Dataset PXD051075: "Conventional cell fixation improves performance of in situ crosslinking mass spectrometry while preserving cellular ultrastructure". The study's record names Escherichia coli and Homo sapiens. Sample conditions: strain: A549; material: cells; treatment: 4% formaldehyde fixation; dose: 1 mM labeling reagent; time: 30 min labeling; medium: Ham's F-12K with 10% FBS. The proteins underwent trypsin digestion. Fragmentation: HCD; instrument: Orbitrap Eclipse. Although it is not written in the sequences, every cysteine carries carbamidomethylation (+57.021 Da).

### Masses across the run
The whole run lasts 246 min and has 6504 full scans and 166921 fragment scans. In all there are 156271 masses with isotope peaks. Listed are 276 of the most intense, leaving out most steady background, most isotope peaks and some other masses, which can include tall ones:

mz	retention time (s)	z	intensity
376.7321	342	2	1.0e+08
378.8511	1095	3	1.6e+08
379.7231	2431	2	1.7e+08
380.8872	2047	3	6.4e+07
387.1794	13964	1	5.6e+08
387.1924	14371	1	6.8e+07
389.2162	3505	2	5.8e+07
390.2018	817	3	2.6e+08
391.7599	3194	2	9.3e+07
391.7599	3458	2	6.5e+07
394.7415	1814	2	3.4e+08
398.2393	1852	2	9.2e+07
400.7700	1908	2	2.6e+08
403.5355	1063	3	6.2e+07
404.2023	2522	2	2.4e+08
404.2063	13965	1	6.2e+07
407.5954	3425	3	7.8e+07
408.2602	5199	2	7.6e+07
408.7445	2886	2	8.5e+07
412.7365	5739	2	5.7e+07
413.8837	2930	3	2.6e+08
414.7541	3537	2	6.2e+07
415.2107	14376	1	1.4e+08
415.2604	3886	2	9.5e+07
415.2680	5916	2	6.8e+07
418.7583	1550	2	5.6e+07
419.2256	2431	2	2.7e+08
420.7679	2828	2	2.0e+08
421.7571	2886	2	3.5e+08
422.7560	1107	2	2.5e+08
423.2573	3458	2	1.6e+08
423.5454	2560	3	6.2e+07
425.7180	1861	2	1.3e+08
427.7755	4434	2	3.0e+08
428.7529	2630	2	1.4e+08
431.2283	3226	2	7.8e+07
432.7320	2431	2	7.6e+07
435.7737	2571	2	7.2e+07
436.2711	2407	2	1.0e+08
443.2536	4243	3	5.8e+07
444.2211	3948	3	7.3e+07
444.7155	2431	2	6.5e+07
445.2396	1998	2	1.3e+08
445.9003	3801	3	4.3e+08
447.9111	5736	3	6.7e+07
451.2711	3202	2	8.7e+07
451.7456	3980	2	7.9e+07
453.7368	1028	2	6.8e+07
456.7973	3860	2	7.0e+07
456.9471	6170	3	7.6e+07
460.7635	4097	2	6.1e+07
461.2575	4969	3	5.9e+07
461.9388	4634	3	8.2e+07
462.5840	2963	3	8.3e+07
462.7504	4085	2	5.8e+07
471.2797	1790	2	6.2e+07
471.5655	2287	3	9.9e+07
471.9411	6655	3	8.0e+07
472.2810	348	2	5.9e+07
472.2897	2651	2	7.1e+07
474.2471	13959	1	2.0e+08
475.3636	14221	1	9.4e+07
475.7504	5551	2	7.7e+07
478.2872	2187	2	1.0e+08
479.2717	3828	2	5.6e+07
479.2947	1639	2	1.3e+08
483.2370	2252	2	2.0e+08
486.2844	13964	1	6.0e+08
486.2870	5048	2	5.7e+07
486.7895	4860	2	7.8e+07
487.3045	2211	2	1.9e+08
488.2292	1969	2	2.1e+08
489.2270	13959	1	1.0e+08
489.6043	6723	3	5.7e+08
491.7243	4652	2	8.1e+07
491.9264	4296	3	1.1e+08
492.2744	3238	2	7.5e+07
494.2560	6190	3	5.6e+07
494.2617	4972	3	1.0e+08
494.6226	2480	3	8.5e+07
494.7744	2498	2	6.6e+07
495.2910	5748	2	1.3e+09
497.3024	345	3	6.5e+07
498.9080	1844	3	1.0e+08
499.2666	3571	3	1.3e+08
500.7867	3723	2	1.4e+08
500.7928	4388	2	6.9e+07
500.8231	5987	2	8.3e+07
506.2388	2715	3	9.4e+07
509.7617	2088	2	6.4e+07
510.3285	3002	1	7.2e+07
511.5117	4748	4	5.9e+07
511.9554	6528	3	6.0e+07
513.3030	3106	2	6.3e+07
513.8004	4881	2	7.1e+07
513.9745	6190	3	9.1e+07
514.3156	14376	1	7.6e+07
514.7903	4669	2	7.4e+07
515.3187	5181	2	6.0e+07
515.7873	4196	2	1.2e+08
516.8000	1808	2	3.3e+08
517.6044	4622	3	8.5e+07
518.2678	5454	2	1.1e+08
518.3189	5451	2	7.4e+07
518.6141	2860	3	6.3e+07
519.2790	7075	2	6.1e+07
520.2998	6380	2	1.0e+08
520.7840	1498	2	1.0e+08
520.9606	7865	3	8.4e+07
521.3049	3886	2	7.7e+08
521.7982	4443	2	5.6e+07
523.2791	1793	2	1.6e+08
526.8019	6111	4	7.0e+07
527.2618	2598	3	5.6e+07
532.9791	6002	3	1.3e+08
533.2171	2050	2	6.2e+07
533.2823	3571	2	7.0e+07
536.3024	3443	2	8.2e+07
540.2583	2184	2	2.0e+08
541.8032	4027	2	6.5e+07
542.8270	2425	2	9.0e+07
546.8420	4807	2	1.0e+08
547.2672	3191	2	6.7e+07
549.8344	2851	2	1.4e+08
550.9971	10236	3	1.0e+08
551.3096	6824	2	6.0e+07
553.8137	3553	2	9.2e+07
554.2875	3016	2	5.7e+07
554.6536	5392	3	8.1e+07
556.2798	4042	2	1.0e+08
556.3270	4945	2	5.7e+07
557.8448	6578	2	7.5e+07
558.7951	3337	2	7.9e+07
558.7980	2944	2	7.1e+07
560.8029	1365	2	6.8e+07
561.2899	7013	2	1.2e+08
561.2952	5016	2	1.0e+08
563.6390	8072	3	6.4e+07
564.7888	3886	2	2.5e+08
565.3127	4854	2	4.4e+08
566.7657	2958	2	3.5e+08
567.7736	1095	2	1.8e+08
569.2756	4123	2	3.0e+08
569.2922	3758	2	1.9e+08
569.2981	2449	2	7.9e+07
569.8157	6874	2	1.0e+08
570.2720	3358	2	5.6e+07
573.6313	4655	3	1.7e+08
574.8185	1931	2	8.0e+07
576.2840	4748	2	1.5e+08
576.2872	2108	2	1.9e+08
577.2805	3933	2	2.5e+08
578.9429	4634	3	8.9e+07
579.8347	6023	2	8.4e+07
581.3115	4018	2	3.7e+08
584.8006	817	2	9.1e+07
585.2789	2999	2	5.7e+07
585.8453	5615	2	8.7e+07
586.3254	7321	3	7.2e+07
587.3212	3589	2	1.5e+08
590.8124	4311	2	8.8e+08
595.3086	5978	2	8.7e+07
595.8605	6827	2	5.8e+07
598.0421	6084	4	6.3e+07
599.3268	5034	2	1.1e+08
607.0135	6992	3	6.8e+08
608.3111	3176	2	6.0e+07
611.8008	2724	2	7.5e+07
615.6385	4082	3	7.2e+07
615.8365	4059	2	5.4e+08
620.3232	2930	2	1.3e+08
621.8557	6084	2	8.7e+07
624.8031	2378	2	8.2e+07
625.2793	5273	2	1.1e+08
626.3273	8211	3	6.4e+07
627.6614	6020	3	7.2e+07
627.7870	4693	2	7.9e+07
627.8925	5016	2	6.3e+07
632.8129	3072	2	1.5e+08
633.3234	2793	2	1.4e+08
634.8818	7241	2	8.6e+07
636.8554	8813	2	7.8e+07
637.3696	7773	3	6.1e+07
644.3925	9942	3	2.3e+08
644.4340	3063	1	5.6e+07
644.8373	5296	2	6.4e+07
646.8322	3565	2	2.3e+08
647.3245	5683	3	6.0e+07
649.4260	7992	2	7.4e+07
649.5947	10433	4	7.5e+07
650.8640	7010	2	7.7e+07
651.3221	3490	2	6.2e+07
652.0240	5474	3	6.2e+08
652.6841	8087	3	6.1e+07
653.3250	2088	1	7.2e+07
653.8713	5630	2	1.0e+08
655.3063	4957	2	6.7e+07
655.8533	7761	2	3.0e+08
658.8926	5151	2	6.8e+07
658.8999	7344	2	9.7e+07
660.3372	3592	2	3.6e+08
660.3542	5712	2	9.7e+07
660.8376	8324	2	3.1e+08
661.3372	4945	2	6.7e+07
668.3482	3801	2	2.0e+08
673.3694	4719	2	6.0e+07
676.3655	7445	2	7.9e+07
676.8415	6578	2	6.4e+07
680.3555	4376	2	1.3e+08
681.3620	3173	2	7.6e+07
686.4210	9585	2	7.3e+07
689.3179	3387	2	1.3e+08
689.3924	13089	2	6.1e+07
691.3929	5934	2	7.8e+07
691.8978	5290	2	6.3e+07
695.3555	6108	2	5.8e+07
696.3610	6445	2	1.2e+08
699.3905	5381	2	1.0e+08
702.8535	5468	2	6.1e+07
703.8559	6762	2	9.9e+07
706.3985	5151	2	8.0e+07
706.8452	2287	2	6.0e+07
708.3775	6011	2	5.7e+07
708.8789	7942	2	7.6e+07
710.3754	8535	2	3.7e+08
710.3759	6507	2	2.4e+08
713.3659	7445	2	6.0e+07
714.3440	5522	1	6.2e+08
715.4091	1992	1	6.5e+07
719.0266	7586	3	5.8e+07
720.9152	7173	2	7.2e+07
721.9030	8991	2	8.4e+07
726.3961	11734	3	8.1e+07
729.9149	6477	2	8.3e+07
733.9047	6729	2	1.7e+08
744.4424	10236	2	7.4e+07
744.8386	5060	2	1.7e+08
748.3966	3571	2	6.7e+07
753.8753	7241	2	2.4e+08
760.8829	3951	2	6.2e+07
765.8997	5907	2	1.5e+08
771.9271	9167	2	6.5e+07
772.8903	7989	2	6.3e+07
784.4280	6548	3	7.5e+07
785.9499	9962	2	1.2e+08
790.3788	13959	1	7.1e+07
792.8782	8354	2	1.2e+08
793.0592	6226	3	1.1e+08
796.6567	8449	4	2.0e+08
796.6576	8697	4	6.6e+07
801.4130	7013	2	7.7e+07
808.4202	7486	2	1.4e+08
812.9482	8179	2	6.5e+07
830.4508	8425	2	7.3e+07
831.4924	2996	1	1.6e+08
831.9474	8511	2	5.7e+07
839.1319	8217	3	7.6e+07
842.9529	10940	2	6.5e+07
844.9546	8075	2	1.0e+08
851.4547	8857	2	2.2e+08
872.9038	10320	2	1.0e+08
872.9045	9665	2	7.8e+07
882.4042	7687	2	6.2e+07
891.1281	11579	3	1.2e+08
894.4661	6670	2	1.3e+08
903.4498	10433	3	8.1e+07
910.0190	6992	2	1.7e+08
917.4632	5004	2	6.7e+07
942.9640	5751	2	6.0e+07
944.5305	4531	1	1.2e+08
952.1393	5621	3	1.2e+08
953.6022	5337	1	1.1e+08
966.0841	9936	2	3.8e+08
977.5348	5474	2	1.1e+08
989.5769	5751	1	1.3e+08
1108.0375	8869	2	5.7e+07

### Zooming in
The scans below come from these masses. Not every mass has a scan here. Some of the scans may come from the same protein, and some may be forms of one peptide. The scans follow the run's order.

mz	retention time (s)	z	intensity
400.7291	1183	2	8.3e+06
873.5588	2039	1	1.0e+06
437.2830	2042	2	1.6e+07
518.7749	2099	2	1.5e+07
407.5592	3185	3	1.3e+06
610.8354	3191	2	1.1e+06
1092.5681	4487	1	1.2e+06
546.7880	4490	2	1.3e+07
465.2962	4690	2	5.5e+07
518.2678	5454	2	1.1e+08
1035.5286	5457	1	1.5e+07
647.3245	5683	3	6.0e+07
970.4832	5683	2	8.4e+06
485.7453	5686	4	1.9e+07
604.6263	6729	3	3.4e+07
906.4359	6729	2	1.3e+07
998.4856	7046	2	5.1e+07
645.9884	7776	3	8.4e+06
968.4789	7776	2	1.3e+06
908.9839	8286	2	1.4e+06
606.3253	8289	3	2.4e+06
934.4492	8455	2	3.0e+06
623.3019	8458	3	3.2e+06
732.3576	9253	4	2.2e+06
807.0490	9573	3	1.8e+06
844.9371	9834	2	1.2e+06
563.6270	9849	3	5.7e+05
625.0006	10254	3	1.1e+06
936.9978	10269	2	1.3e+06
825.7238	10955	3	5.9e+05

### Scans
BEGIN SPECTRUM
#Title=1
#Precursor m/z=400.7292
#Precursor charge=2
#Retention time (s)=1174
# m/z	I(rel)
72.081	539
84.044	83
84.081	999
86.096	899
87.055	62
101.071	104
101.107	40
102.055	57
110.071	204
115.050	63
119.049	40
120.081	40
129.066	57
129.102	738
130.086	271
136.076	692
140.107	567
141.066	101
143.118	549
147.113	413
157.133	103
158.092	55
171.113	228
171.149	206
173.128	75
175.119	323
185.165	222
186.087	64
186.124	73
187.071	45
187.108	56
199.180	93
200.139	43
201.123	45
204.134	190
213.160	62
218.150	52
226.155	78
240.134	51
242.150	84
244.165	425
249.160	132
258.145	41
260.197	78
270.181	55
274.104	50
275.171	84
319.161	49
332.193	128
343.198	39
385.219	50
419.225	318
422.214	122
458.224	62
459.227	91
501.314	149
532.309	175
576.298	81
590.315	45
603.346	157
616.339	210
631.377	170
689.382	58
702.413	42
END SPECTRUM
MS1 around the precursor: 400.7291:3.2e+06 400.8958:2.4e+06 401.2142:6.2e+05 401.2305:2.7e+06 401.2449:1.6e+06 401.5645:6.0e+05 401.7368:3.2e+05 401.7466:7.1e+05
Peptide: K(prop)GTDVPK [moderate]
Ion assignments:
- 147.11: y1
- 244.17: y2
- 242.15: b2
- 343.20: b3
- 458.22: b4
- 129.10: y1-H2O
- 130.09: y1-NH3
- 226.16: y2-H2O
- 319.16: b6-NH3++
- 157.13: a1
- 72.08: immonium V
- 84.08: immonium K-NH3
- 101.11: immonium K

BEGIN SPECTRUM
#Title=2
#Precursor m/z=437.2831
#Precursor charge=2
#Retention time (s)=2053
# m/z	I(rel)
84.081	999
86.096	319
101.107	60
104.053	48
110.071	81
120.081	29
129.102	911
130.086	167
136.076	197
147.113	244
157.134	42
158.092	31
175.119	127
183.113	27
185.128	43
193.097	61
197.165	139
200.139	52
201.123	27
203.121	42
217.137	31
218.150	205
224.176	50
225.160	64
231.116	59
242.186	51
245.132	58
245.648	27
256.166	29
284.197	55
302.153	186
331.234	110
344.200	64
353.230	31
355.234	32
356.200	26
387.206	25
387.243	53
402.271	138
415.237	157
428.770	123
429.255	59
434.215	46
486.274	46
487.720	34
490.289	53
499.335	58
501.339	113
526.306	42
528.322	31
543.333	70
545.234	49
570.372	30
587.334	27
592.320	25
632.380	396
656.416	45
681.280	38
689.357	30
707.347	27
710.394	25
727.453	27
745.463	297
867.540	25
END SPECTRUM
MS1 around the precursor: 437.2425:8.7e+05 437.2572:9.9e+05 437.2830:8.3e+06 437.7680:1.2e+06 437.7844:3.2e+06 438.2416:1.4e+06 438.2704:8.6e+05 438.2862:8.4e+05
Peptide: KLMVALAK [very strong]
Ion assignments:
- 147.11: y1
- 218.15: y2
- 331.23: y3
- 402.27: y4
- 501.34: y5
- 632.38: y6
- 745.46: y7
- 242.19: b2
- 543.33: b5
- 656.42: b6
- 727.45: b7
- 129.10: y1-H2O
- 130.09: y1-NH3
- 200.14: y2-H2O
- 201.12: y2-NH3
- 224.18: b2-H2O
- 225.16: b2-NH3
- 356.20: b3-NH3
- 526.31: b5-NH3
- 101.11: a1
- 428.77: prec-NH3++
- 256.17: internal-ALA
- 284.20: internal-VAL
- 302.15: internal-MVA
- 344.20: internal-LMV
- 355.23: internal-VALA
- 415.24: internal-LMVA
- 84.08: immonium K-NH3
- 86.10: immonium L/I
- 104.05: immonium M
Likely interfering peptide: RPVHLDQAAFR, charge 3, m/z 437.24; its peaks: y1 175.12, b3 353.23, b4 490.29, y5 592.32, y6 707.35

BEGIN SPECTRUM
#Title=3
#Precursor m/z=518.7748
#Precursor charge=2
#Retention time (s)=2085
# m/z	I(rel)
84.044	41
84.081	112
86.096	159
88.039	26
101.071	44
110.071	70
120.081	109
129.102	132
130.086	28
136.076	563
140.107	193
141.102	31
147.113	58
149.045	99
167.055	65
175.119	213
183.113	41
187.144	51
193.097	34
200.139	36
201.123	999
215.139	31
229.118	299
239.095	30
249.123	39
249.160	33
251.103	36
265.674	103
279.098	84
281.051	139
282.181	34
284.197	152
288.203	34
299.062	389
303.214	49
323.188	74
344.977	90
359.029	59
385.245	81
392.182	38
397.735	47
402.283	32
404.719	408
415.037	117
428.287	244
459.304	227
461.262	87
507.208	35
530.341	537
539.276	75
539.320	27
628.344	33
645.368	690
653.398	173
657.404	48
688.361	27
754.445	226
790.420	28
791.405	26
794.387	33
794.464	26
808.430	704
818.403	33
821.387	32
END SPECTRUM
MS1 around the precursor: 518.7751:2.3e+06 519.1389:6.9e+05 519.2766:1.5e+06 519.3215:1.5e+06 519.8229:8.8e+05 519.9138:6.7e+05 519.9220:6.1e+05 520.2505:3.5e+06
Peptide: DLYDAGVKR [very strong]
Ion assignments:
- 175.12: y1
- 303.21: y2
- 402.28: y3
- 459.30: y4
- 530.34: y5
- 265.67: y5++
- 645.37: y6
- 323.19: y6++
- 808.43: y7
- 404.72: y7++
- 461.26: y8++
- 229.12: b2
- 392.18: b3
- 507.21: b4
- 628.34: y6-NH3
- 790.42: y7-H2O
- 791.41: y7-NH3
- 88.04: a1
- 201.12: a2
- 251.10: internal-YD-CO
- 279.10: internal-YD
- 84.08: immonium K-NH3
- 86.10: immonium L/I
- 136.08: immonium Y

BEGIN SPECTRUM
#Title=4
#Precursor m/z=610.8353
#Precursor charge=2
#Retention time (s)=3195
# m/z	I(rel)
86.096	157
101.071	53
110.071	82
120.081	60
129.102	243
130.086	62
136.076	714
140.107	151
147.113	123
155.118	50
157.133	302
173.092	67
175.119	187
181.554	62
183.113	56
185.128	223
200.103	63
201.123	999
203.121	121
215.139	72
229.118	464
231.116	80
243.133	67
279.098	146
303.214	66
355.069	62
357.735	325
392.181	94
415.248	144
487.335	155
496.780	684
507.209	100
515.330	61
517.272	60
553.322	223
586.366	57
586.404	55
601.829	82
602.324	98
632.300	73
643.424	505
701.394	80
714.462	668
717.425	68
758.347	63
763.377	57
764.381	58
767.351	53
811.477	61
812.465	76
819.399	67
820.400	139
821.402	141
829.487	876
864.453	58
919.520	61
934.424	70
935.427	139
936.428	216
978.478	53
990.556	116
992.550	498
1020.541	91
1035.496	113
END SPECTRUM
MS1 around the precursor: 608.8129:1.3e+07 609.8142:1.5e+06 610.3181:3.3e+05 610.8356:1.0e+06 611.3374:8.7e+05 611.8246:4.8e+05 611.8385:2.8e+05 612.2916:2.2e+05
Relative to scan 3, this peptide measures about 184.12 Da heavier. The peaks in common include that scan's b2, b3 and b4. Shifted by that mass, divided by the ion's charge: scan 3's y2 to 487.34 (y3 here), y3 to 586.40 (y4 here), y4 to 643.42 (y5 here), y5 to 714.46 (y6 here), y5++ to 357.74 (y6++ here).
Peptide: DLYDAGVK(prop)RK [strong]
Ion assignments:
- 147.11: y1
- 303.21: y2
- 487.34: y3
- 586.40: y4
- 643.42: y5
- 714.46: y6
- 357.74: y6++
- 829.49: y7
- 415.25: y7++
- 992.55: y8
- 496.78: y8++
- 553.32: y9++
- 229.12: b2
- 392.18: b3
- 507.21: b4
- 129.10: y1-H2O
- 130.09: y1-NH3
- 811.48: y7-H2O
- 812.47: y7-NH3
- 201.12: a2
- 601.83: prec-H2O++
- 602.32: prec-NH3++
- 279.10: internal-YD
- 86.10: immonium L/I
- 136.08: immonium Y

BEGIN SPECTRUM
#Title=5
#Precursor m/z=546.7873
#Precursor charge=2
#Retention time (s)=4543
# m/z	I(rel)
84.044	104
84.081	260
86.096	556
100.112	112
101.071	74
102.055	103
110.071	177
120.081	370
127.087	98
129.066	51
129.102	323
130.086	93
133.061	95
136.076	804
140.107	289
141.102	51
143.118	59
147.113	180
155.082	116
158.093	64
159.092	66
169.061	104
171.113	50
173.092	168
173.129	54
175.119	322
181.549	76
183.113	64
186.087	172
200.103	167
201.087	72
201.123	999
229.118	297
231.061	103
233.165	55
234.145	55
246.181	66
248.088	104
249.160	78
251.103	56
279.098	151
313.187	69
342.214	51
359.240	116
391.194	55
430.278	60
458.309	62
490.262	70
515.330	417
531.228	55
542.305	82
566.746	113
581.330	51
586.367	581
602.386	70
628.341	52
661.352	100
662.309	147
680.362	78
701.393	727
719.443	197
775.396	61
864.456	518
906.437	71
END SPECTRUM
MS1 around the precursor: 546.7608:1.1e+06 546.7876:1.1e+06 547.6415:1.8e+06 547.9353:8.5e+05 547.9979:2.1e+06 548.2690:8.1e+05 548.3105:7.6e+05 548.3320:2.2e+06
Against scan 3, the neutral mass is about 56.02 Da heavier. Recurring here: that scan's b2 and y1. Shifted by that mass: that scan's y2 to 359.24, y3 to 458.31, y4 to 515.33, y5 to 586.37, y6 to 701.39.
Peptide: DLYDAGVK(prop)R [strong]
Ion assignments:
- 175.12: y1
- 359.24: y2
- 458.31: y3
- 515.33: y4
- 586.37: y5
- 701.39: y6
- 864.46: y7
- 229.12: b2
- 158.09: y1-NH3
- 342.21: y2-NH3
- 201.12: a2
- 101.07: internal-AG-CO
- 129.07: internal-AG
- 251.10: internal-YD-CO
- 279.10: internal-YD
- 86.10: immonium L/I
- 136.08: immonium Y

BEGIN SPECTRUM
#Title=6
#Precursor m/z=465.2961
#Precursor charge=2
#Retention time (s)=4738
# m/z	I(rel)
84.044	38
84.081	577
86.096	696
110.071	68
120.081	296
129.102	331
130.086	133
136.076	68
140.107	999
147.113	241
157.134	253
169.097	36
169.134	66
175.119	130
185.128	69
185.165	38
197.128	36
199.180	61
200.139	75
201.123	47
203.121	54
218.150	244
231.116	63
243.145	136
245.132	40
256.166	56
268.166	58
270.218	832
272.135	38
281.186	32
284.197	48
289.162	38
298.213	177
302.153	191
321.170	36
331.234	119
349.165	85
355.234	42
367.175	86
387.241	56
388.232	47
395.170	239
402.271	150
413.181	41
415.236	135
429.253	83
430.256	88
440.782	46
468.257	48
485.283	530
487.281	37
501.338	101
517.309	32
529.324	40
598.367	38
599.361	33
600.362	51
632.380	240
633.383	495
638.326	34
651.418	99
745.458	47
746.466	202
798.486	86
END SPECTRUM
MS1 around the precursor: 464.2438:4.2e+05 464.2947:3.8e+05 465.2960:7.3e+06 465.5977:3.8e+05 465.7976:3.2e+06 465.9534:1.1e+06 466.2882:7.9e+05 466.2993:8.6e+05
Relative to scan 2, the neutral mass is about 56.03 Da heavier. The peaks in common include that scan's y1, y2, y3, y4, y5, y6 and y7. Shifted by that mass: that scan's b2 to 298.21, b5 to 599.36.
Peptide: K(prop)LMVALAK [strong]
Ion assignments:
- 147.11: y1
- 218.15: y2
- 331.23: y3
- 402.27: y4
- 501.34: y5
- 632.38: y6
- 745.46: y7
- 298.21: b2
- 429.25: b3
- 599.36: b5
- 129.10: y1-H2O
- 130.09: y1-NH3
- 200.14: y2-H2O
- 201.12: y2-NH3
- 281.19: b2-NH3
- 157.13: a1
- 270.22: a2
- 256.17: internal-ALA
- 284.20: internal-VAL
- 302.15: internal-MVA
- 355.23: internal-VALA
- 415.24: internal-LMVA
- 84.08: immonium K-NH3
- 86.10: immonium L/I

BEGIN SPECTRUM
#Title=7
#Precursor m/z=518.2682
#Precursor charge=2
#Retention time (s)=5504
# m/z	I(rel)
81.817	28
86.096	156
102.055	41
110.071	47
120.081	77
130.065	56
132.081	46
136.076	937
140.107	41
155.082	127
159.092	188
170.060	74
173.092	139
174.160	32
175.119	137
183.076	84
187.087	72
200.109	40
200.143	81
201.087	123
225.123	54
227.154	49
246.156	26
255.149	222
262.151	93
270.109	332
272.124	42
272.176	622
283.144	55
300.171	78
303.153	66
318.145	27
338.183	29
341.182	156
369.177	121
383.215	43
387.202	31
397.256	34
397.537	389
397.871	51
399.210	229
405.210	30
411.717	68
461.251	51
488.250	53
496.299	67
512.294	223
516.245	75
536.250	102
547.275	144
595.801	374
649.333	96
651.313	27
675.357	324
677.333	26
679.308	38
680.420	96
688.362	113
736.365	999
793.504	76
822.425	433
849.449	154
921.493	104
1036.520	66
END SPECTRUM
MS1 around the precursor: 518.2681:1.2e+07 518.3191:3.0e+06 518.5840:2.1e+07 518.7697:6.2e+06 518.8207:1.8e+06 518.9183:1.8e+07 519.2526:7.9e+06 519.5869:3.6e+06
Peptide: WISIMTER [very strong]
Ion assignments:
- 175.12: y1
- 405.21: y3
- 536.25: y4
- 649.33: y5
- 736.37: y6
- 849.45: y7
- 300.17: b2
- 387.20: b3
- 272.18: a2
- 86.10: immonium L/I
- 102.06: immonium E
- 159.09: immonium W

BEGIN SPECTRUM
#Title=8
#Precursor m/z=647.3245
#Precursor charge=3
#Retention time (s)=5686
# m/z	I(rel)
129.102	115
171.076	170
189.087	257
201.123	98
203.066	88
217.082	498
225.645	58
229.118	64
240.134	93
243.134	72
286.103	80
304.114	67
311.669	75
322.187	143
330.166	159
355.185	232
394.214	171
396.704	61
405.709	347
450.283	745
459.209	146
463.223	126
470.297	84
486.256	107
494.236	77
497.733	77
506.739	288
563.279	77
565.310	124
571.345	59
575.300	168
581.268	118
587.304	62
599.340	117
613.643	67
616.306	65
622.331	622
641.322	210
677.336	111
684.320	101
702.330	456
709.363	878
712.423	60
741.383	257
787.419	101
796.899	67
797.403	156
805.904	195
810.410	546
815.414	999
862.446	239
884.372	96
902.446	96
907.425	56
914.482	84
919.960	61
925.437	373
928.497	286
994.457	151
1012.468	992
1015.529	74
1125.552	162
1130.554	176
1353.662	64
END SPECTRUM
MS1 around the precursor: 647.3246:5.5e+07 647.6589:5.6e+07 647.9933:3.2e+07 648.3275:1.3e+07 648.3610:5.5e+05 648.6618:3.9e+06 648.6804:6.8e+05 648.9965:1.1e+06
Peptide: TDLEKDIISDTSGDFRK [very strong]
Ion assignments:
- 450.28: y3
- 225.65: y3++
- 565.31: y4
- 622.33: y5
- 311.67: y5++
- 709.36: y6
- 355.19: y6++
- 810.41: y7
- 405.71: y7++
- 925.44: y8
- 463.22: y8++
- 1012.47: y9
- 506.74: y9++
- 1125.55: y10
- 563.28: y10++
- 1353.66: y12
- 677.34: y12++
- 741.38: y13++
- 805.90: y14++
- 862.45: y15++
- 575.30: y15+++
- 919.96: y16++
- 613.64: y16+++
- 217.08: b2
- 330.17: b3
- 459.21: b4
- 587.30: b5
- 702.33: b6
- 815.41: b7
- 928.50: b8
- 1015.53: b9
- 1130.55: b10
- 616.31: b11++
- 129.10: y1-H2O
- 396.70: y7-H2O++
- 907.43: y8-H2O
- 994.46: y9-H2O
- 497.73: y9-H2O++
- 796.90: y14-H2O++
- 684.32: b6-H2O
- 797.40: b7-H2O
- 189.09: a2
- 787.42: a7
- 641.32: prec-H2O+++
- 201.12: internal-IS
- 203.07: internal-SD
- 229.12: internal-DL
- 243.13: internal-LE
- 286.10: internal-SDT-H2O
- 304.11: internal-SDT
- 470.30: internal-KDII
- 486.26: internal-DLEK

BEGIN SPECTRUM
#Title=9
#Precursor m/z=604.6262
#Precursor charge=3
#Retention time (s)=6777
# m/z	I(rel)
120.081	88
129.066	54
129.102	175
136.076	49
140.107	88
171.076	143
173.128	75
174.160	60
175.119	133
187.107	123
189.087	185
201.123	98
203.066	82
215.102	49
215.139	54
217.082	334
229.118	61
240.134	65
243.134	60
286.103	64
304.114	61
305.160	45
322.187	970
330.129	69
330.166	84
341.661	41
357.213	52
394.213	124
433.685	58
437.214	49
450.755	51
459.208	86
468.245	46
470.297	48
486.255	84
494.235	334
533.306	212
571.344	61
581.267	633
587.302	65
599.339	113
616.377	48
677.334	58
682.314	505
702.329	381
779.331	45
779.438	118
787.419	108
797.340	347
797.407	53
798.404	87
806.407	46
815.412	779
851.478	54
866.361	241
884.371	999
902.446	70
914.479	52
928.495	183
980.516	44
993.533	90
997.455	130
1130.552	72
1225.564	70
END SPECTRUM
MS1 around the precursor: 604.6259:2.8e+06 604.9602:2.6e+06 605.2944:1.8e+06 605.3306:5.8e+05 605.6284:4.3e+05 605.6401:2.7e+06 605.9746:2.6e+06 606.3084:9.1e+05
Compared with scan 8, this peptide measures about 128.09 Da lighter. Recurring here: that scan's b2, b3, b4, b5, b6, b7, b8 and b10. Shifted by that mass: that scan's y3 to 322.19 (y2 here), y4 to 437.21 (y3 here), y5 to 494.24 (y4 here), y6 to 581.27 (y5 here), y7 to 682.31 (y6 here).
Peptide: TDLEKDIISDTSGDFR [very strong]
Ion assignments:
- 175.12: y1
- 322.19: y2
- 437.21: y3
- 494.24: y4
- 581.27: y5
- 682.31: y6
- 341.66: y6++
- 797.34: y7
- 884.37: y8
- 997.46: y9
- 1225.56: y11
- 677.33: y12++
- 798.40: y14++
- 217.08: b2
- 330.17: b3
- 459.21: b4
- 587.30: b5
- 702.33: b6
- 815.41: b7
- 928.50: b8
- 1130.55: b10
- 305.16: y2-NH3
- 779.33: y7-H2O
- 866.36: y8-H2O
- 433.69: y8-H2O++
- 797.41: b7-H2O
- 189.09: a2
- 787.42: a7
- 173.13: internal-IS-CO
- 201.12: internal-IS
- 203.07: internal-SD
- 215.14: internal-LE-CO
- 229.12: internal-DL
- 243.13: internal-LE
- 286.10: internal-SDT-H2O
- 304.11: internal-SDT
- 357.21: internal-KDI
- 470.30: internal-KDII
- 486.26: internal-DLEK
- 120.08: immonium F

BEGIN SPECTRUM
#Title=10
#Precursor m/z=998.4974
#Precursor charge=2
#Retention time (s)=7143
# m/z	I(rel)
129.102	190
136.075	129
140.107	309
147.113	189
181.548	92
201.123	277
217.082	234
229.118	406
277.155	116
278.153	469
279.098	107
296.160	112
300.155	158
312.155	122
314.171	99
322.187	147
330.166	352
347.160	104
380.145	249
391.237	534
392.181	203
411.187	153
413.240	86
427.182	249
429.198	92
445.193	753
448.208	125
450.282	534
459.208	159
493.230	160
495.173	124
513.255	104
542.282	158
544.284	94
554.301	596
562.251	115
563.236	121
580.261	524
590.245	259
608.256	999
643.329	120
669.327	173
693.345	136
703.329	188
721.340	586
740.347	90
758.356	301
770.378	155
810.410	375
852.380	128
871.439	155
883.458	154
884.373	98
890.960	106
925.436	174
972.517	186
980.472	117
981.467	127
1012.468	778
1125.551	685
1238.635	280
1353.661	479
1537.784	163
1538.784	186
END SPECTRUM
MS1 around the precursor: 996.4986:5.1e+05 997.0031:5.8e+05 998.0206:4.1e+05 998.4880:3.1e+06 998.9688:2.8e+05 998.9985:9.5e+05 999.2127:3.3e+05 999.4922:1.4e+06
Compared with scan 8, the neutral mass is about 56.03 Da heavier. Shared peaks include scan 8's b3, b4, y3, y7, y8, y9, y10 and y12. Moved by the same mass: that scan's b5 to 643.33, b6 to 758.36, b7 to 871.44.
Peptide: TDLEK(prop)DIISDTSGDFRK [strong]
Ion assignments:
- 147.11: y1
- 450.28: y3
- 810.41: y7
- 925.44: y8
- 1012.47: y9
- 1125.55: y10
- 1238.64: y11
- 1353.66: y12
- 1537.78: y13
- 217.08: b2
- 330.17: b3
- 459.21: b4
- 643.33: b5
- 758.36: b6
- 871.44: b7
- 129.10: y1-H2O
- 312.16: b3-H2O
- 740.35: b6-H2O
- 411.19: internal-EK(prop)D-H2O
- 413.24: internal-K(prop)DI
- 429.20: internal-EK(prop)D
- 542.28: internal-DLEK(prop)
- 1538.78: y13 iso1

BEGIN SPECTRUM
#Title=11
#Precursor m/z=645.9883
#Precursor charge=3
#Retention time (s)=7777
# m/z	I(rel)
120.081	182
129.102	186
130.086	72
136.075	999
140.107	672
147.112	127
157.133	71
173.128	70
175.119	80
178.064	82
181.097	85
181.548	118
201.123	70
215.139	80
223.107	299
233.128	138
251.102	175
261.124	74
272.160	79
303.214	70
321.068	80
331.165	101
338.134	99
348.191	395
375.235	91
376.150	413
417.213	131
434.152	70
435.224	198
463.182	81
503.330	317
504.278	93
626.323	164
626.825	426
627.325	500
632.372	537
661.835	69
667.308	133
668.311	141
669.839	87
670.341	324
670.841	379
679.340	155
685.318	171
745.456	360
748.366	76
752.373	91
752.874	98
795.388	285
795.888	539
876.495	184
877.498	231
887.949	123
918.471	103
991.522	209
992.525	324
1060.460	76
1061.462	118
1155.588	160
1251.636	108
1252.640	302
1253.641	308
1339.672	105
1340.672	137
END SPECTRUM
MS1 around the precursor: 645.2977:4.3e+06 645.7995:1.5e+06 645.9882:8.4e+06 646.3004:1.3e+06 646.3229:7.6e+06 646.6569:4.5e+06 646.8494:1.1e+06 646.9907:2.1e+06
Peptide: YK(prop)SYSPYDMLESIRK [moderate]
Ion assignments:
- 147.11: y1
- 303.21: y2
- 503.33: y4
- 632.37: y5
- 745.46: y6
- 876.50: y7
- 991.52: y8
- 1251.64: y10
- 626.32: y10++
- 669.84: y11++
- 348.19: b2
- 435.22: b3
- 685.32: b5
- 1060.46: b8
- 129.10: y1-H2O
- 130.09: y1-NH3
- 331.17: b2-NH3
- 417.21: b3-H2O
- 667.31: b5-H2O
- 338.13: internal-SYS
- 376.15: internal-PYD
- 463.18: internal-SPYD
- 136.08: immonium Y

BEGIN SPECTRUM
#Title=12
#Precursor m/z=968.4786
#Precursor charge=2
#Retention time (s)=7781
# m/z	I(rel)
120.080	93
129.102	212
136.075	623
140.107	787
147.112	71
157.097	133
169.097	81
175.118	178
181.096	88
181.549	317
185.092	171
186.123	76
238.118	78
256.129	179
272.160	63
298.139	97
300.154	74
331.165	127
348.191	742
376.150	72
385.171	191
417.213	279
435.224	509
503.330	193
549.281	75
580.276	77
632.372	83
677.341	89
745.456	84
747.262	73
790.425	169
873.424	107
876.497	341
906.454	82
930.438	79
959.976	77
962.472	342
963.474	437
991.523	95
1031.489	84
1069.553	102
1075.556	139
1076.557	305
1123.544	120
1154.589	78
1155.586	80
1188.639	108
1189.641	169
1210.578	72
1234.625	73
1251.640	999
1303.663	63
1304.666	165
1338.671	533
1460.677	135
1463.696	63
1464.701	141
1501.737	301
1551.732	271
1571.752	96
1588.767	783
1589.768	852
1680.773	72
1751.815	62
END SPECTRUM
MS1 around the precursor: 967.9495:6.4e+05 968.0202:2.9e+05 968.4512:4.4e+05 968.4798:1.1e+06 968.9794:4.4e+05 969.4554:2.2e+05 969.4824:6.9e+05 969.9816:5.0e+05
Peptide: YK(prop)SYSPYDMLESIRK [strong]
Ion assignments:
- 147.11: y1
- 503.33: y4
- 632.37: y5
- 745.46: y6
- 876.50: y7
- 991.52: y8
- 1154.59: y9
- 1251.64: y10
- 1338.67: y11
- 1501.74: y12
- 1588.77: y13
- 348.19: b2
- 435.22: b3
- 129.10: y1-H2O
- 1571.75: y13-NH3
- 331.17: b2-NH3
- 417.21: b3-H2O
- 580.28: b4-H2O
- 157.10: internal-SP-CO
- 185.09: internal-SP
- 272.16: internal-K(prop)S
- 376.15: internal-PYD
- 136.08: immonium Y
- 1155.59: y9 iso1
- 1589.77: y13 iso1

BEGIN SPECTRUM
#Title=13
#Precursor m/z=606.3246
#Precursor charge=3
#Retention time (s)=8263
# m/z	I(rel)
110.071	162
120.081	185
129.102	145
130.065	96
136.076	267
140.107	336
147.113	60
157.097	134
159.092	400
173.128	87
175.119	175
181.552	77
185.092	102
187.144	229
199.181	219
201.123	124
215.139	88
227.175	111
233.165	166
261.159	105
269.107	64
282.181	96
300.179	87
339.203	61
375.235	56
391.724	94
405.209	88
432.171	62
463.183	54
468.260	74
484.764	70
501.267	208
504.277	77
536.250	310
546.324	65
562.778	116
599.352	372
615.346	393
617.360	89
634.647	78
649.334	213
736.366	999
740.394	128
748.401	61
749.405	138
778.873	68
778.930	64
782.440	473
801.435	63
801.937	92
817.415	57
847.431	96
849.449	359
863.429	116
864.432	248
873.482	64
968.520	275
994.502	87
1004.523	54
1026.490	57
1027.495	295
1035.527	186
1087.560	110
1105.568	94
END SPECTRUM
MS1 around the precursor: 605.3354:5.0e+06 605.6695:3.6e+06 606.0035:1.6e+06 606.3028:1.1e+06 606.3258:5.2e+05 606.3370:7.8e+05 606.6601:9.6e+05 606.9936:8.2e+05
Against scan 7, the neutral mass is about 781.43 Da heavier. Shared peaks include scan 7's y1, y3, y4, y5, y6 and y7.
Peptide: KGTDVPK(prop)WISIMTER [strong]
Ion assignments:
- 175.12: y1
- 405.21: y3
- 536.25: y4
- 649.33: y5
- 736.37: y6
- 849.45: y7
- 1035.53: y8
- 501.27: b5
- 782.44: b7
- 391.72: b7++
- 968.52: b8
- 484.76: b8++
- 748.40: b13-H2O++
- 468.26: internal-PK(prop)W
- 159.09: immonium W

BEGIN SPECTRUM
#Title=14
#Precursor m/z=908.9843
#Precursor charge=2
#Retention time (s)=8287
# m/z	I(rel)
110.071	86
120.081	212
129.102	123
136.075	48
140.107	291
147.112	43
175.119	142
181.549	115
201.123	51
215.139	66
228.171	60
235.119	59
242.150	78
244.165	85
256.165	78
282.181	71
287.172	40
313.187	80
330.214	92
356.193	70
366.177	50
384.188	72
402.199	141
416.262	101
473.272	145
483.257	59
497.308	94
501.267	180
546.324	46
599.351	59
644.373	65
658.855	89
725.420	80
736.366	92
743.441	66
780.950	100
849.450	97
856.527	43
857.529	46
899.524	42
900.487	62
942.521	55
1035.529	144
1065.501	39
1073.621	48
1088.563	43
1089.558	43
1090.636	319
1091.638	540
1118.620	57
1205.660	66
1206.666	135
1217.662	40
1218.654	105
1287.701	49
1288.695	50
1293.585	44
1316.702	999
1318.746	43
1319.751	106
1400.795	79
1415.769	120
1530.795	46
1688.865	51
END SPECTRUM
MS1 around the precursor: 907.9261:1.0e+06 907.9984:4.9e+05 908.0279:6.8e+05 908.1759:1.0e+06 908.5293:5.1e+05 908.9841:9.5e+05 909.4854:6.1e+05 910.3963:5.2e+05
The same neutral mass as scan 13, in a different charge state and at about the same time. The peaks in common include scan 13's b5, y1, y6, y7 and y8.
Peptide: KGTDVPK(prop)WISIMTER [strong]
Ion assignments:
- 175.12: y1
- 736.37: y6
- 849.45: y7
- 1035.53: y8
- 1316.70: y10
- 658.86: y10++
- 1415.77: y11
- 1530.80: y12
- 1688.87: y14
- 287.17: b3
- 402.20: b4
- 501.27: b5
- 384.19: b4-H2O
- 483.26: b5-H2O
- 473.27: a5

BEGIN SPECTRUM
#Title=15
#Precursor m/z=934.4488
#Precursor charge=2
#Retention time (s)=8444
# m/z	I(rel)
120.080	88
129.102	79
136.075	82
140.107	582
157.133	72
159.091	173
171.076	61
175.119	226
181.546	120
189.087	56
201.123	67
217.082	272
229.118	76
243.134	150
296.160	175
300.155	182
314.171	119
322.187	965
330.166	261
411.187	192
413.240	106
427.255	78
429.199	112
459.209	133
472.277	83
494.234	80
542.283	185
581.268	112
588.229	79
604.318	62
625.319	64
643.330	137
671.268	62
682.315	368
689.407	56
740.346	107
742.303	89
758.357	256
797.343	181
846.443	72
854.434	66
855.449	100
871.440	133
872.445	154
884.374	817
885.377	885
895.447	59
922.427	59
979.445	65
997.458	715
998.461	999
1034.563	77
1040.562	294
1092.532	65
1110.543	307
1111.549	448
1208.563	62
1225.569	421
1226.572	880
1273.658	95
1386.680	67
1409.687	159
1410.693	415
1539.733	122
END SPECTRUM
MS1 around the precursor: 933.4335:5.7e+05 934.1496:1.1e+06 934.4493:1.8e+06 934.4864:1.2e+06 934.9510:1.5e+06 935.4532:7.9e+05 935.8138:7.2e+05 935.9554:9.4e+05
Compared with scan 9, this peptide measures about 56.03 Da heavier. The peaks in common include that scan's y2, y4, y5, y6, y7, y8, y9 and y11. Moved by the same mass: that scan's b5 to 643.33, b6 to 758.36, b7 to 871.44.
Peptide: TDLEK(prop)DIISDTSGDFR [strong]
Ion assignments:
- 175.12: y1
- 322.19: y2
- 494.23: y4
- 581.27: y5
- 682.32: y6
- 797.34: y7
- 884.37: y8
- 997.46: y9
- 1110.54: y10
- 1225.57: y11
- 1409.69: y12
- 217.08: b2
- 330.17: b3
- 459.21: b4
- 643.33: b5
- 758.36: b6
- 871.44: b7
- 979.45: y9-H2O
- 1092.53: y10-H2O
- 625.32: b5-H2O
- 740.35: b6-H2O
- 189.09: a2
- 201.12: internal-IS
- 229.12: internal-DL
- 243.13: internal-LE
- 296.16: internal-EK(prop)-H2O
- 300.16: internal-K(prop)D
- 314.17: internal-EK(prop)
- 411.19: internal-EK(prop)D-H2O
- 413.24: internal-K(prop)DI
- 427.26: internal-LEK(prop)
- 429.20: internal-EK(prop)D
- 542.28: internal-DLEK(prop)
- 120.08: immonium F
- 885.38: y8 iso1

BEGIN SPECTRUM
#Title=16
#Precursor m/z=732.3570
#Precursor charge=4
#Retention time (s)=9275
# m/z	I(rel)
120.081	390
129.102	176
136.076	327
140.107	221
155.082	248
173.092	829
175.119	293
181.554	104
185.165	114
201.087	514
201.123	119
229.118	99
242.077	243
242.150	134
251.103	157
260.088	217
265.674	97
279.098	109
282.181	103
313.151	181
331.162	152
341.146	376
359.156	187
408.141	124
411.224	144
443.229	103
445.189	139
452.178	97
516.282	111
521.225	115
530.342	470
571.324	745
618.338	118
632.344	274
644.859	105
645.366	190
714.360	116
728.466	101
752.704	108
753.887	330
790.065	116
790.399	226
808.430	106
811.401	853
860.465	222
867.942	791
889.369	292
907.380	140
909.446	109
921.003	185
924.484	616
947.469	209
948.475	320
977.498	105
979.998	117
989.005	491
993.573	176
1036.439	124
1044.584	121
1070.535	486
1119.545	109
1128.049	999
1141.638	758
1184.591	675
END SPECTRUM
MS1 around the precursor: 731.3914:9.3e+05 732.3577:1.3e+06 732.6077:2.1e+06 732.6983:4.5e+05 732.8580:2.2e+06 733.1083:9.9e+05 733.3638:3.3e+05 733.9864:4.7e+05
Relative to scan 3, this peptide measures about 1889.86 Da heavier. The peaks in common include scan 3's y1, y5, y5++, y6 and y7.
Peptide: AEDGSVIDYELIDQDARDLYDAGVKR [very strong]
Ion assignments:
- 175.12: y1
- 530.34: y5
- 265.67: y5++
- 645.37: y6
- 808.43: y7
- 632.34: y11++
- 753.89: y13++
- 811.40: y14++
- 867.94: y15++
- 924.48: y16++
- 989.01: y17++
- 1070.54: y18++
- 1128.05: y19++
- 1184.59: y20++
- 790.07: y20+++
- 909.45: y24+++
- 201.09: b2
- 980.00: y17-H2O++
- 1119.55: y19-NH3++
- 173.09: a2
- 201.12: internal-ID-CO
- 229.12: internal-ID
- 242.08: internal-DGS-H2O
- 251.10: internal-DY-CO
- 260.09: internal-DGS
- 279.10: internal-DY
- 359.16: internal-DGSV
- 408.14: internal-DYE
- 521.23: internal-IDYE
- 136.08: immonium Y
- 790.40: y20+++ iso1

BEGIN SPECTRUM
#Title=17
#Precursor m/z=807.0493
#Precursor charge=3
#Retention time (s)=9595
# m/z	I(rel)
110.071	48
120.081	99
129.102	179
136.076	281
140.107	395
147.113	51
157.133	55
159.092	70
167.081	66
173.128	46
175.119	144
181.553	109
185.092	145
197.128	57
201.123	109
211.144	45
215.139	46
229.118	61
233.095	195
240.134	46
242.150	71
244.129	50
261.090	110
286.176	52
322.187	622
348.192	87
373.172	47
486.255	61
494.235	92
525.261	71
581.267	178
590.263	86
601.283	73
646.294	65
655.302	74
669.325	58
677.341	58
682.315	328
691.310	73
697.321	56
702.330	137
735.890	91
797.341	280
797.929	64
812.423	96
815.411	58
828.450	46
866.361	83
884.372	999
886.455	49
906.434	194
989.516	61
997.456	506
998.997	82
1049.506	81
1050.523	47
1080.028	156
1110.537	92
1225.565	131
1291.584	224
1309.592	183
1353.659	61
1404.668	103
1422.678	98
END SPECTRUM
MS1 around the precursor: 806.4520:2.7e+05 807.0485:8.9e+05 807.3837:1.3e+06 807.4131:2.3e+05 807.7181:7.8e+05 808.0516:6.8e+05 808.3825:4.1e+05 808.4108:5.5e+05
Relative to scan 15, the neutral mass is about 551.24 Da heavier. Shared peaks include that scan's y4, y5, y6, y7, y8, y9, y10 and y11. Moved by the same mass: scan 15's b6 to 1309.59 (b10 here), b7 to 1422.68 (b11 here).
Peptide: EMYK(prop)TDLEKDIISDTSGDFR [strong]
Ion assignments:
- 175.12: y1
- 322.19: y2
- 494.24: y4
- 581.27: y5
- 682.32: y6
- 797.34: y7
- 884.37: y8
- 997.46: y9
- 1110.54: y10
- 1225.57: y11
- 1353.66: y12
- 677.34: y12++
- 906.43: y16++
- 1080.03: y18++
- 261.09: b2
- 1309.59: b10
- 655.30: b10++
- 1422.68: b11
- 866.36: y8-H2O
- 590.26: b4-H2O
- 691.31: b5-H2O
- 1291.58: b10-H2O
- 646.29: b10-H2O++
- 1404.67: b11-H2O
- 233.10: a2
- 173.13: internal-IS-CO
- 201.12: internal-IS
- 229.12: internal-DL
- 244.13: internal-KD
- 286.18: internal-K(prop)T
- 348.19: internal-YK(prop)
- 373.17: internal-EKD
- 486.26: internal-DLEK
- 120.08: immonium F
- 136.08: immonium Y

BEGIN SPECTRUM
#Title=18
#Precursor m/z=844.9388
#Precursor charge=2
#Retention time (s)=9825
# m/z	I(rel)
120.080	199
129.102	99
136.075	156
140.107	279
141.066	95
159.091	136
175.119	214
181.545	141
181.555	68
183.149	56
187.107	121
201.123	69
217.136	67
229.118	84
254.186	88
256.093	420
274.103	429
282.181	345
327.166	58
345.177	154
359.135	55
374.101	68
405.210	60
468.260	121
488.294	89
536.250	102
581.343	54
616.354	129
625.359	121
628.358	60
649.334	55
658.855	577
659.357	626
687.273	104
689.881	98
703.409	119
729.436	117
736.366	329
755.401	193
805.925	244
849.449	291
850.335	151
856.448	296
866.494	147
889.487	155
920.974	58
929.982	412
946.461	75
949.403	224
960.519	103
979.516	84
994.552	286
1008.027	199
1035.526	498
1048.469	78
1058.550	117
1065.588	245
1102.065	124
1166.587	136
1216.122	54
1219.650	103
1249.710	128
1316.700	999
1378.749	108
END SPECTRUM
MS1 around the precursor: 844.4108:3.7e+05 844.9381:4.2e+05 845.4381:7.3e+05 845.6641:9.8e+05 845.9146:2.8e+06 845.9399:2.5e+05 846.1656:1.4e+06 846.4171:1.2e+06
Compared with scan 13, this peptide measures about 128.09 Da lighter. Shared peaks include that scan's y1, y3, y4, y5, y6, y7 and y8.
Peptide: GTDVPK(prop)WISIMTER [strong]
Ion assignments:
- 175.12: y1
- 405.21: y3
- 536.25: y4
- 649.33: y5
- 736.37: y6
- 849.45: y7
- 1035.53: y8
- 1219.65: y9
- 1316.70: y10
- 658.86: y10++
- 274.10: b3
- 141.07: b2-H2O
- 256.09: b3-H2O
- 468.26: internal-PK(prop)W
- 581.34: internal-PK(prop)WI
- 159.09: immonium W
- 659.36: y10++ iso1

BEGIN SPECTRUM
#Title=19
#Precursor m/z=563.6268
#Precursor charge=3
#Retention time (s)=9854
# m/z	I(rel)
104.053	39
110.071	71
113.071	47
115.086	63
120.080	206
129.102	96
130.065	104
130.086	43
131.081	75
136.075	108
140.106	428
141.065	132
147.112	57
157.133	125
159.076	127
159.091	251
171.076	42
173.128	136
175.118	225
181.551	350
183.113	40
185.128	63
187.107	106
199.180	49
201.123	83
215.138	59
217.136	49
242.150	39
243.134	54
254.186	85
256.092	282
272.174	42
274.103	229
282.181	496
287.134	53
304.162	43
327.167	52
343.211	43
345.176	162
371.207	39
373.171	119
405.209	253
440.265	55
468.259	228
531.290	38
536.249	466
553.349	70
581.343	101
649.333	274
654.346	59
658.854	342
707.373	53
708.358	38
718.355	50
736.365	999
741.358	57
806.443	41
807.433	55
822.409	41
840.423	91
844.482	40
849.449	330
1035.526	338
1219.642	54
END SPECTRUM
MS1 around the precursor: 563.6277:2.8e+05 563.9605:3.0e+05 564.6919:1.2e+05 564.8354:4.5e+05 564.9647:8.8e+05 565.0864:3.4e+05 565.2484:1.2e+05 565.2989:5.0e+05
Same neutral mass as scan 18, in a different charge state and at about the same time. The peaks in common include scan 18's y3, y4, y5, y6, y7, y8, y9 and y10++.
Peptide: GTDVPK(prop)WISIMTER [strong]
Ion assignments:
- 175.12: y1
- 304.16: y2
- 405.21: y3
- 536.25: y4
- 649.33: y5
- 736.37: y6
- 849.45: y7
- 1035.53: y8
- 1219.64: y9
- 658.85: y10++
- 159.08: b2
- 274.10: b3
- 373.17: b4
- 654.35: b6
- 840.42: b7
- 287.13: y2-NH3
- 718.36: y6-H2O
- 141.07: b2-H2O
- 256.09: b3-H2O
- 822.41: b7-H2O
- 131.08: a2
- 345.18: a4
- 173.13: internal-IS-CO
- 183.11: internal-IS-H2O
- 201.12: internal-IS
- 254.19: internal-PK(prop)-CO
- 282.18: internal-PK(prop)
- 343.21: internal-K(prop)W-CO
- 371.21: internal-K(prop)W
- 468.26: internal-PK(prop)W
- 581.34: internal-PK(prop)WI
- 104.05: immonium M
- 159.09: immonium W

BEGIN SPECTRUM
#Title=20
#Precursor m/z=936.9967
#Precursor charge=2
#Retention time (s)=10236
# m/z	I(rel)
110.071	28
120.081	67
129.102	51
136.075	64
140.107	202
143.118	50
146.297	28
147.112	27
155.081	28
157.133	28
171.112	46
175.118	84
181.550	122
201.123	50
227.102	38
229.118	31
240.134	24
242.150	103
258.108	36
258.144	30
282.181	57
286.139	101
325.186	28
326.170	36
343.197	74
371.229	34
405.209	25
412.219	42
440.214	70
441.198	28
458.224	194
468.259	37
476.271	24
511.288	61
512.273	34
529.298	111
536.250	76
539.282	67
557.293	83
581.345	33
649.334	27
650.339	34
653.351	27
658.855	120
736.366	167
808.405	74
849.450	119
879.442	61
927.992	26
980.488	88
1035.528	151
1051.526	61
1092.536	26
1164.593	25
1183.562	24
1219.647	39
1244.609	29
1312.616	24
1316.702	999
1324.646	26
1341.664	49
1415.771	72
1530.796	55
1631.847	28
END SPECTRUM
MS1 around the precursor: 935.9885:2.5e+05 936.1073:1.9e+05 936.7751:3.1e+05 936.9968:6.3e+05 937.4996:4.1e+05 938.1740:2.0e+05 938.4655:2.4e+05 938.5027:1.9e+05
Compared with scan 14, the neutral mass is about 56.02 Da heavier. Shared peaks include scan 14's y1, y6, y7, y8, y10, y10++, y11 and y12. Shifted by that mass: scan 14's b3 to 343.20, b4 to 458.22, b5 to 557.29.
Peptide: K(prop)GTDVPK(prop)WISIMTER [strong]
Ion assignments:
- 175.12: y1
- 405.21: y3
- 536.25: y4
- 649.33: y5
- 736.37: y6
- 849.45: y7
- 1035.53: y8
- 1219.65: y9
- 1316.70: y10
- 658.86: y10++
- 1415.77: y11
- 1530.80: y12
- 1631.85: y13
- 242.15: b2
- 343.20: b3
- 458.22: b4
- 557.29: b5
- 650.34: y10-NH3++
- 325.19: b3-H2O
- 326.17: b3-NH3
- 440.21: b4-H2O
- 441.20: b4-NH3
- 539.28: b5-H2O
- 157.13: a1
- 529.30: a5
- 927.99: prec-H2O++
- 201.12: internal-IS
- 282.18: internal-PK(prop)
- 468.26: internal-PK(prop)W
- 581.35: internal-PK(prop)WI

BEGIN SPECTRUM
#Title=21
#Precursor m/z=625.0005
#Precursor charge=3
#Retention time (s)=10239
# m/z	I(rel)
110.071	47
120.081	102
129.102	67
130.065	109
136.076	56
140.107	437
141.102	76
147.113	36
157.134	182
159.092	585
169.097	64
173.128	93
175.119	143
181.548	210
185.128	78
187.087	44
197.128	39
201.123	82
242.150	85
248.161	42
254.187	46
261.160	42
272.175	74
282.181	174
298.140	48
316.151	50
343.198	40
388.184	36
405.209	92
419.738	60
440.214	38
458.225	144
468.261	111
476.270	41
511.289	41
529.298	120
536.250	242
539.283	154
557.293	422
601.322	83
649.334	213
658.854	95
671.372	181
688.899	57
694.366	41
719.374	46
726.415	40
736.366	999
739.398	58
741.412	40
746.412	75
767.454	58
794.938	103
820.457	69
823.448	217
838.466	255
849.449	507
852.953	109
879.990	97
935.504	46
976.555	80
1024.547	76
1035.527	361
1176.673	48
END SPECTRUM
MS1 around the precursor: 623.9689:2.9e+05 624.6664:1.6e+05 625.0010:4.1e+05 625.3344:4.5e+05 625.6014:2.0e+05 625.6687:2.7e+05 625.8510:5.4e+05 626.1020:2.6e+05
Same neutral mass as scan 20, at another charge and at about the same time. A modification may sit on another residue here, which would move the fragments between the two sites. Recurring here: that scan's y1, y3, y4, y5, y6, y7, y8 and y10++.
Peptide: (prop)-KGTDVPK(prop)WISIMTER [moderate]; alternatively K(prop)GTDVPK(prop)WISIMTER [very weak]
These differ only in where the modification sits.
Ion assignments (best match):
- 175.12: y1
- 405.21: y3
- 536.25: y4
- 649.33: y5
- 736.37: y6
- 849.45: y7
- 1035.53: y8
- 658.85: y10++
- 185.13: b1
- 242.15: b2
- 343.20: b3
- 458.23: b4
- 557.29: b5
- 838.47: b7
- 419.74: b7++
- 1024.55: b8
- 388.18: y3-NH3
- 601.32: y9-H2O++
- 440.21: b4-H2O
- 539.28: b5-H2O
- 820.46: b7-H2O
- 157.13: a1
- 529.30: a5
- 173.13: internal-IS-CO
- 197.13: internal-VP
- 201.12: internal-IS
- 254.19: internal-PK(prop)-CO
- 282.18: internal-PK(prop)
- 298.14: internal-TDV-H2O
- 316.15: internal-TDV
- 468.26: internal-PK(prop)W
- 159.09: immonium W

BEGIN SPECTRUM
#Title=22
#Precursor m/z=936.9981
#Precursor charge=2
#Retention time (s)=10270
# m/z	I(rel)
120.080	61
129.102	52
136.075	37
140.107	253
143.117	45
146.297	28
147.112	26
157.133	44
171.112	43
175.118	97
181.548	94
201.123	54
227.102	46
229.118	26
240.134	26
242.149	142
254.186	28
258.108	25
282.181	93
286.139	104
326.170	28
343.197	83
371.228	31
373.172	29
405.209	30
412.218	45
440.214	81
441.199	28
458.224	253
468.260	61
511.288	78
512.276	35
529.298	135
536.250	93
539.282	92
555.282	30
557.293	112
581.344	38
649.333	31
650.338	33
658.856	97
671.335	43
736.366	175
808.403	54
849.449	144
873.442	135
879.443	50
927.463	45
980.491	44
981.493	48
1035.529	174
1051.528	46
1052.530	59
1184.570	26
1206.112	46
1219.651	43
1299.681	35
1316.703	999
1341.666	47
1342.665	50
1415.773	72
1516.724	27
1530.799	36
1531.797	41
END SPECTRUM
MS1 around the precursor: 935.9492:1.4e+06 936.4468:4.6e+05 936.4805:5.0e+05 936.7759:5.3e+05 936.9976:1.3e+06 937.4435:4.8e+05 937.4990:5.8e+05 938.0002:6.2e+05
Same precursor as scan 20. The peaks in common include scan 20's y6, y7, y8, y9, y10, y10++, y11 and y12.
Peptide: K(prop)GTDVPK(prop)WISIMTER [strong]
Ion assignments:
- 175.12: y1
- 405.21: y3
- 536.25: y4
- 649.33: y5
- 736.37: y6
- 849.45: y7
- 1035.53: y8
- 1219.65: y9
- 1316.70: y10
- 658.86: y10++
- 1415.77: y11
- 1530.80: y12
- 242.15: b2
- 343.20: b3
- 458.22: b4
- 557.29: b5
- 1299.68: y10-NH3
- 650.34: y10-NH3++
- 326.17: b3-NH3
- 440.21: b4-H2O
- 441.20: b4-NH3
- 539.28: b5-H2O
- 157.13: a1
- 529.30: a5
- 201.12: internal-IS
- 254.19: internal-PK(prop)-CO
- 282.18: internal-PK(prop)
- 373.17: internal-GTDV
- 468.26: internal-PK(prop)W
- 581.34: internal-PK(prop)WI
- 1531.80: y12 iso1

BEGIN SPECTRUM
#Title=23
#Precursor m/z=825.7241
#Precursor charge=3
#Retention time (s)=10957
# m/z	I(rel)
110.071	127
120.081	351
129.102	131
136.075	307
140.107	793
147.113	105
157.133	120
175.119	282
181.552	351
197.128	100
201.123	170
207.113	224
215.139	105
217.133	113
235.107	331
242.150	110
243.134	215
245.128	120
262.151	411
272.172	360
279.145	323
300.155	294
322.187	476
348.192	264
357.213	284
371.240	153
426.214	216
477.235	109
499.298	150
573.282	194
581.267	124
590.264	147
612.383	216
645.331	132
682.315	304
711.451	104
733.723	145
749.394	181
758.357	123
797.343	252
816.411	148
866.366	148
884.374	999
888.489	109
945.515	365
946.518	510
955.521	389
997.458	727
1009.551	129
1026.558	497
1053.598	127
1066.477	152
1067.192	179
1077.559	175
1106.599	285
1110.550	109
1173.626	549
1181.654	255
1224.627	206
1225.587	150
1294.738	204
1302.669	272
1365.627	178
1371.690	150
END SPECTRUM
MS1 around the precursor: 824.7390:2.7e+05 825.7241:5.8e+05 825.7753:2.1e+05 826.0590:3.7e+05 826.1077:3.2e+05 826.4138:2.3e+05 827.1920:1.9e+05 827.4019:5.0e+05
Against scan 17, this peptide measures about 56.02 Da heavier. Shared peaks include that scan's y1, y2, y5, y6, y7, y8, y9 and y10. Moved by the same mass: that scan's b10 to 1365.63.
Peptide: EMYK(prop)TDLEK(prop)DIISDTSGDFR [moderate]
Ion assignments:
- 175.12: y1
- 322.19: y2
- 581.27: y5
- 682.32: y6
- 797.34: y7
- 884.37: y8
- 997.46: y9
- 1110.55: y10
- 1066.48: b8
- 1365.63: b10
- 866.37: y8-H2O
- 590.26: b4-H2O
- 120.08: immonium F
- 136.08: immonium Y

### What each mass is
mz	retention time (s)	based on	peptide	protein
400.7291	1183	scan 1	K(prop)GTDVPK (uncertain)	ANXA2 (or a close relative), if the peptide is right
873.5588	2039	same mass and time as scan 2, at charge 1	KLMVALAK	ANXA2 (or a close relative)
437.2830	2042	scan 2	KLMVALAK	ANXA2 (or a close relative)
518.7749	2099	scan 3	DLYDAGVKR	ANXA2 (or a close relative)
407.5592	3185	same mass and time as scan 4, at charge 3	DLYDAGVK(prop)RK	ANXA2 (or a close relative)
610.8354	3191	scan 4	DLYDAGVK(prop)RK	ANXA2 (or a close relative)
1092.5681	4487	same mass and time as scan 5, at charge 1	DLYDAGVK(prop)R	ANXA2 (or a close relative)
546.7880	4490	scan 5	DLYDAGVK(prop)R	ANXA2 (or a close relative)
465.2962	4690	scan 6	K(prop)LMVALAK	ANXA2 (or a close relative)
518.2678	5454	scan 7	WISIMTER	ANXA2 (or a close relative)
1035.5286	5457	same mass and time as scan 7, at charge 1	WISIMTER	ANXA2 (or a close relative)
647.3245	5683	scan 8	TDLEKDIISDTSGDFRK	ANXA2 (or a close relative)
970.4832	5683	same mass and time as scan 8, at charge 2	TDLEKDIISDTSGDFRK	ANXA2 (or a close relative)
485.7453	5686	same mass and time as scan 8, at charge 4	TDLEKDIISDTSGDFRK	ANXA2 (or a close relative)
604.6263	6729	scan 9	TDLEKDIISDTSGDFR	ANXA2 (or a close relative)
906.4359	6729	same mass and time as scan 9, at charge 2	TDLEKDIISDTSGDFR	ANXA2 (or a close relative)
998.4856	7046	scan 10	TDLEK(prop)DIISDTSGDFRK	ANXA2 (or a close relative)
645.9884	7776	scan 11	YK(prop)SYSPYDMLESIRK (uncertain)	ANXA2 (or a close relative), if the peptide is right
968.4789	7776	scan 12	YK(prop)SYSPYDMLESIRK	ANXA2 (or a close relative)
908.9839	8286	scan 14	KGTDVPK(prop)WISIMTER	ANXA2 (or a close relative)
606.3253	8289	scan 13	KGTDVPK(prop)WISIMTER	ANXA2 (or a close relative)
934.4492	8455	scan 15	TDLEK(prop)DIISDTSGDFR	ANXA2 (or a close relative)
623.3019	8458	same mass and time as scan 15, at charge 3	TDLEK(prop)DIISDTSGDFR	ANXA2 (or a close relative)
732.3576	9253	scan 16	AEDGSVIDYELIDQDARDLYDAGVKR	ANXA2
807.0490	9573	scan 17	EMYK(prop)TDLEKDIISDTSGDFR	ANXA2 (or a close relative)
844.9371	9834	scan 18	GTDVPK(prop)WISIMTER	ANXA2 (or a close relative)
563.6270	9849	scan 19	GTDVPK(prop)WISIMTER	ANXA2 (or a close relative)
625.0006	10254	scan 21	(prop)-KGTDVPK(prop)WISIMTER (site uncertain)	ANXA2 (or a close relative)
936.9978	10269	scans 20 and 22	K(prop)GTDVPK(prop)WISIMTER	ANXA2 (or a close relative)
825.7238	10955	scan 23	EMYK(prop)TDLEK(prop)DIISDTSGDFR (uncertain)	ANXA2 (or a close relative), if the peptide is right

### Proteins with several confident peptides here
- Scans 2, 3, 4, 5, 6, 7, 8, 9, 10, 12, 13, 14, 15, 16, 17, 18, 19, 20, 21 and 22: 11 peptides of Annexin A2 (ANXA2, P07355). These scans cover residues 149-176, 180-220 and 232-246 of its 339 residues. 10 of the peptides could also come from a close relative. Scans 1, 11 and 23 may belong here too.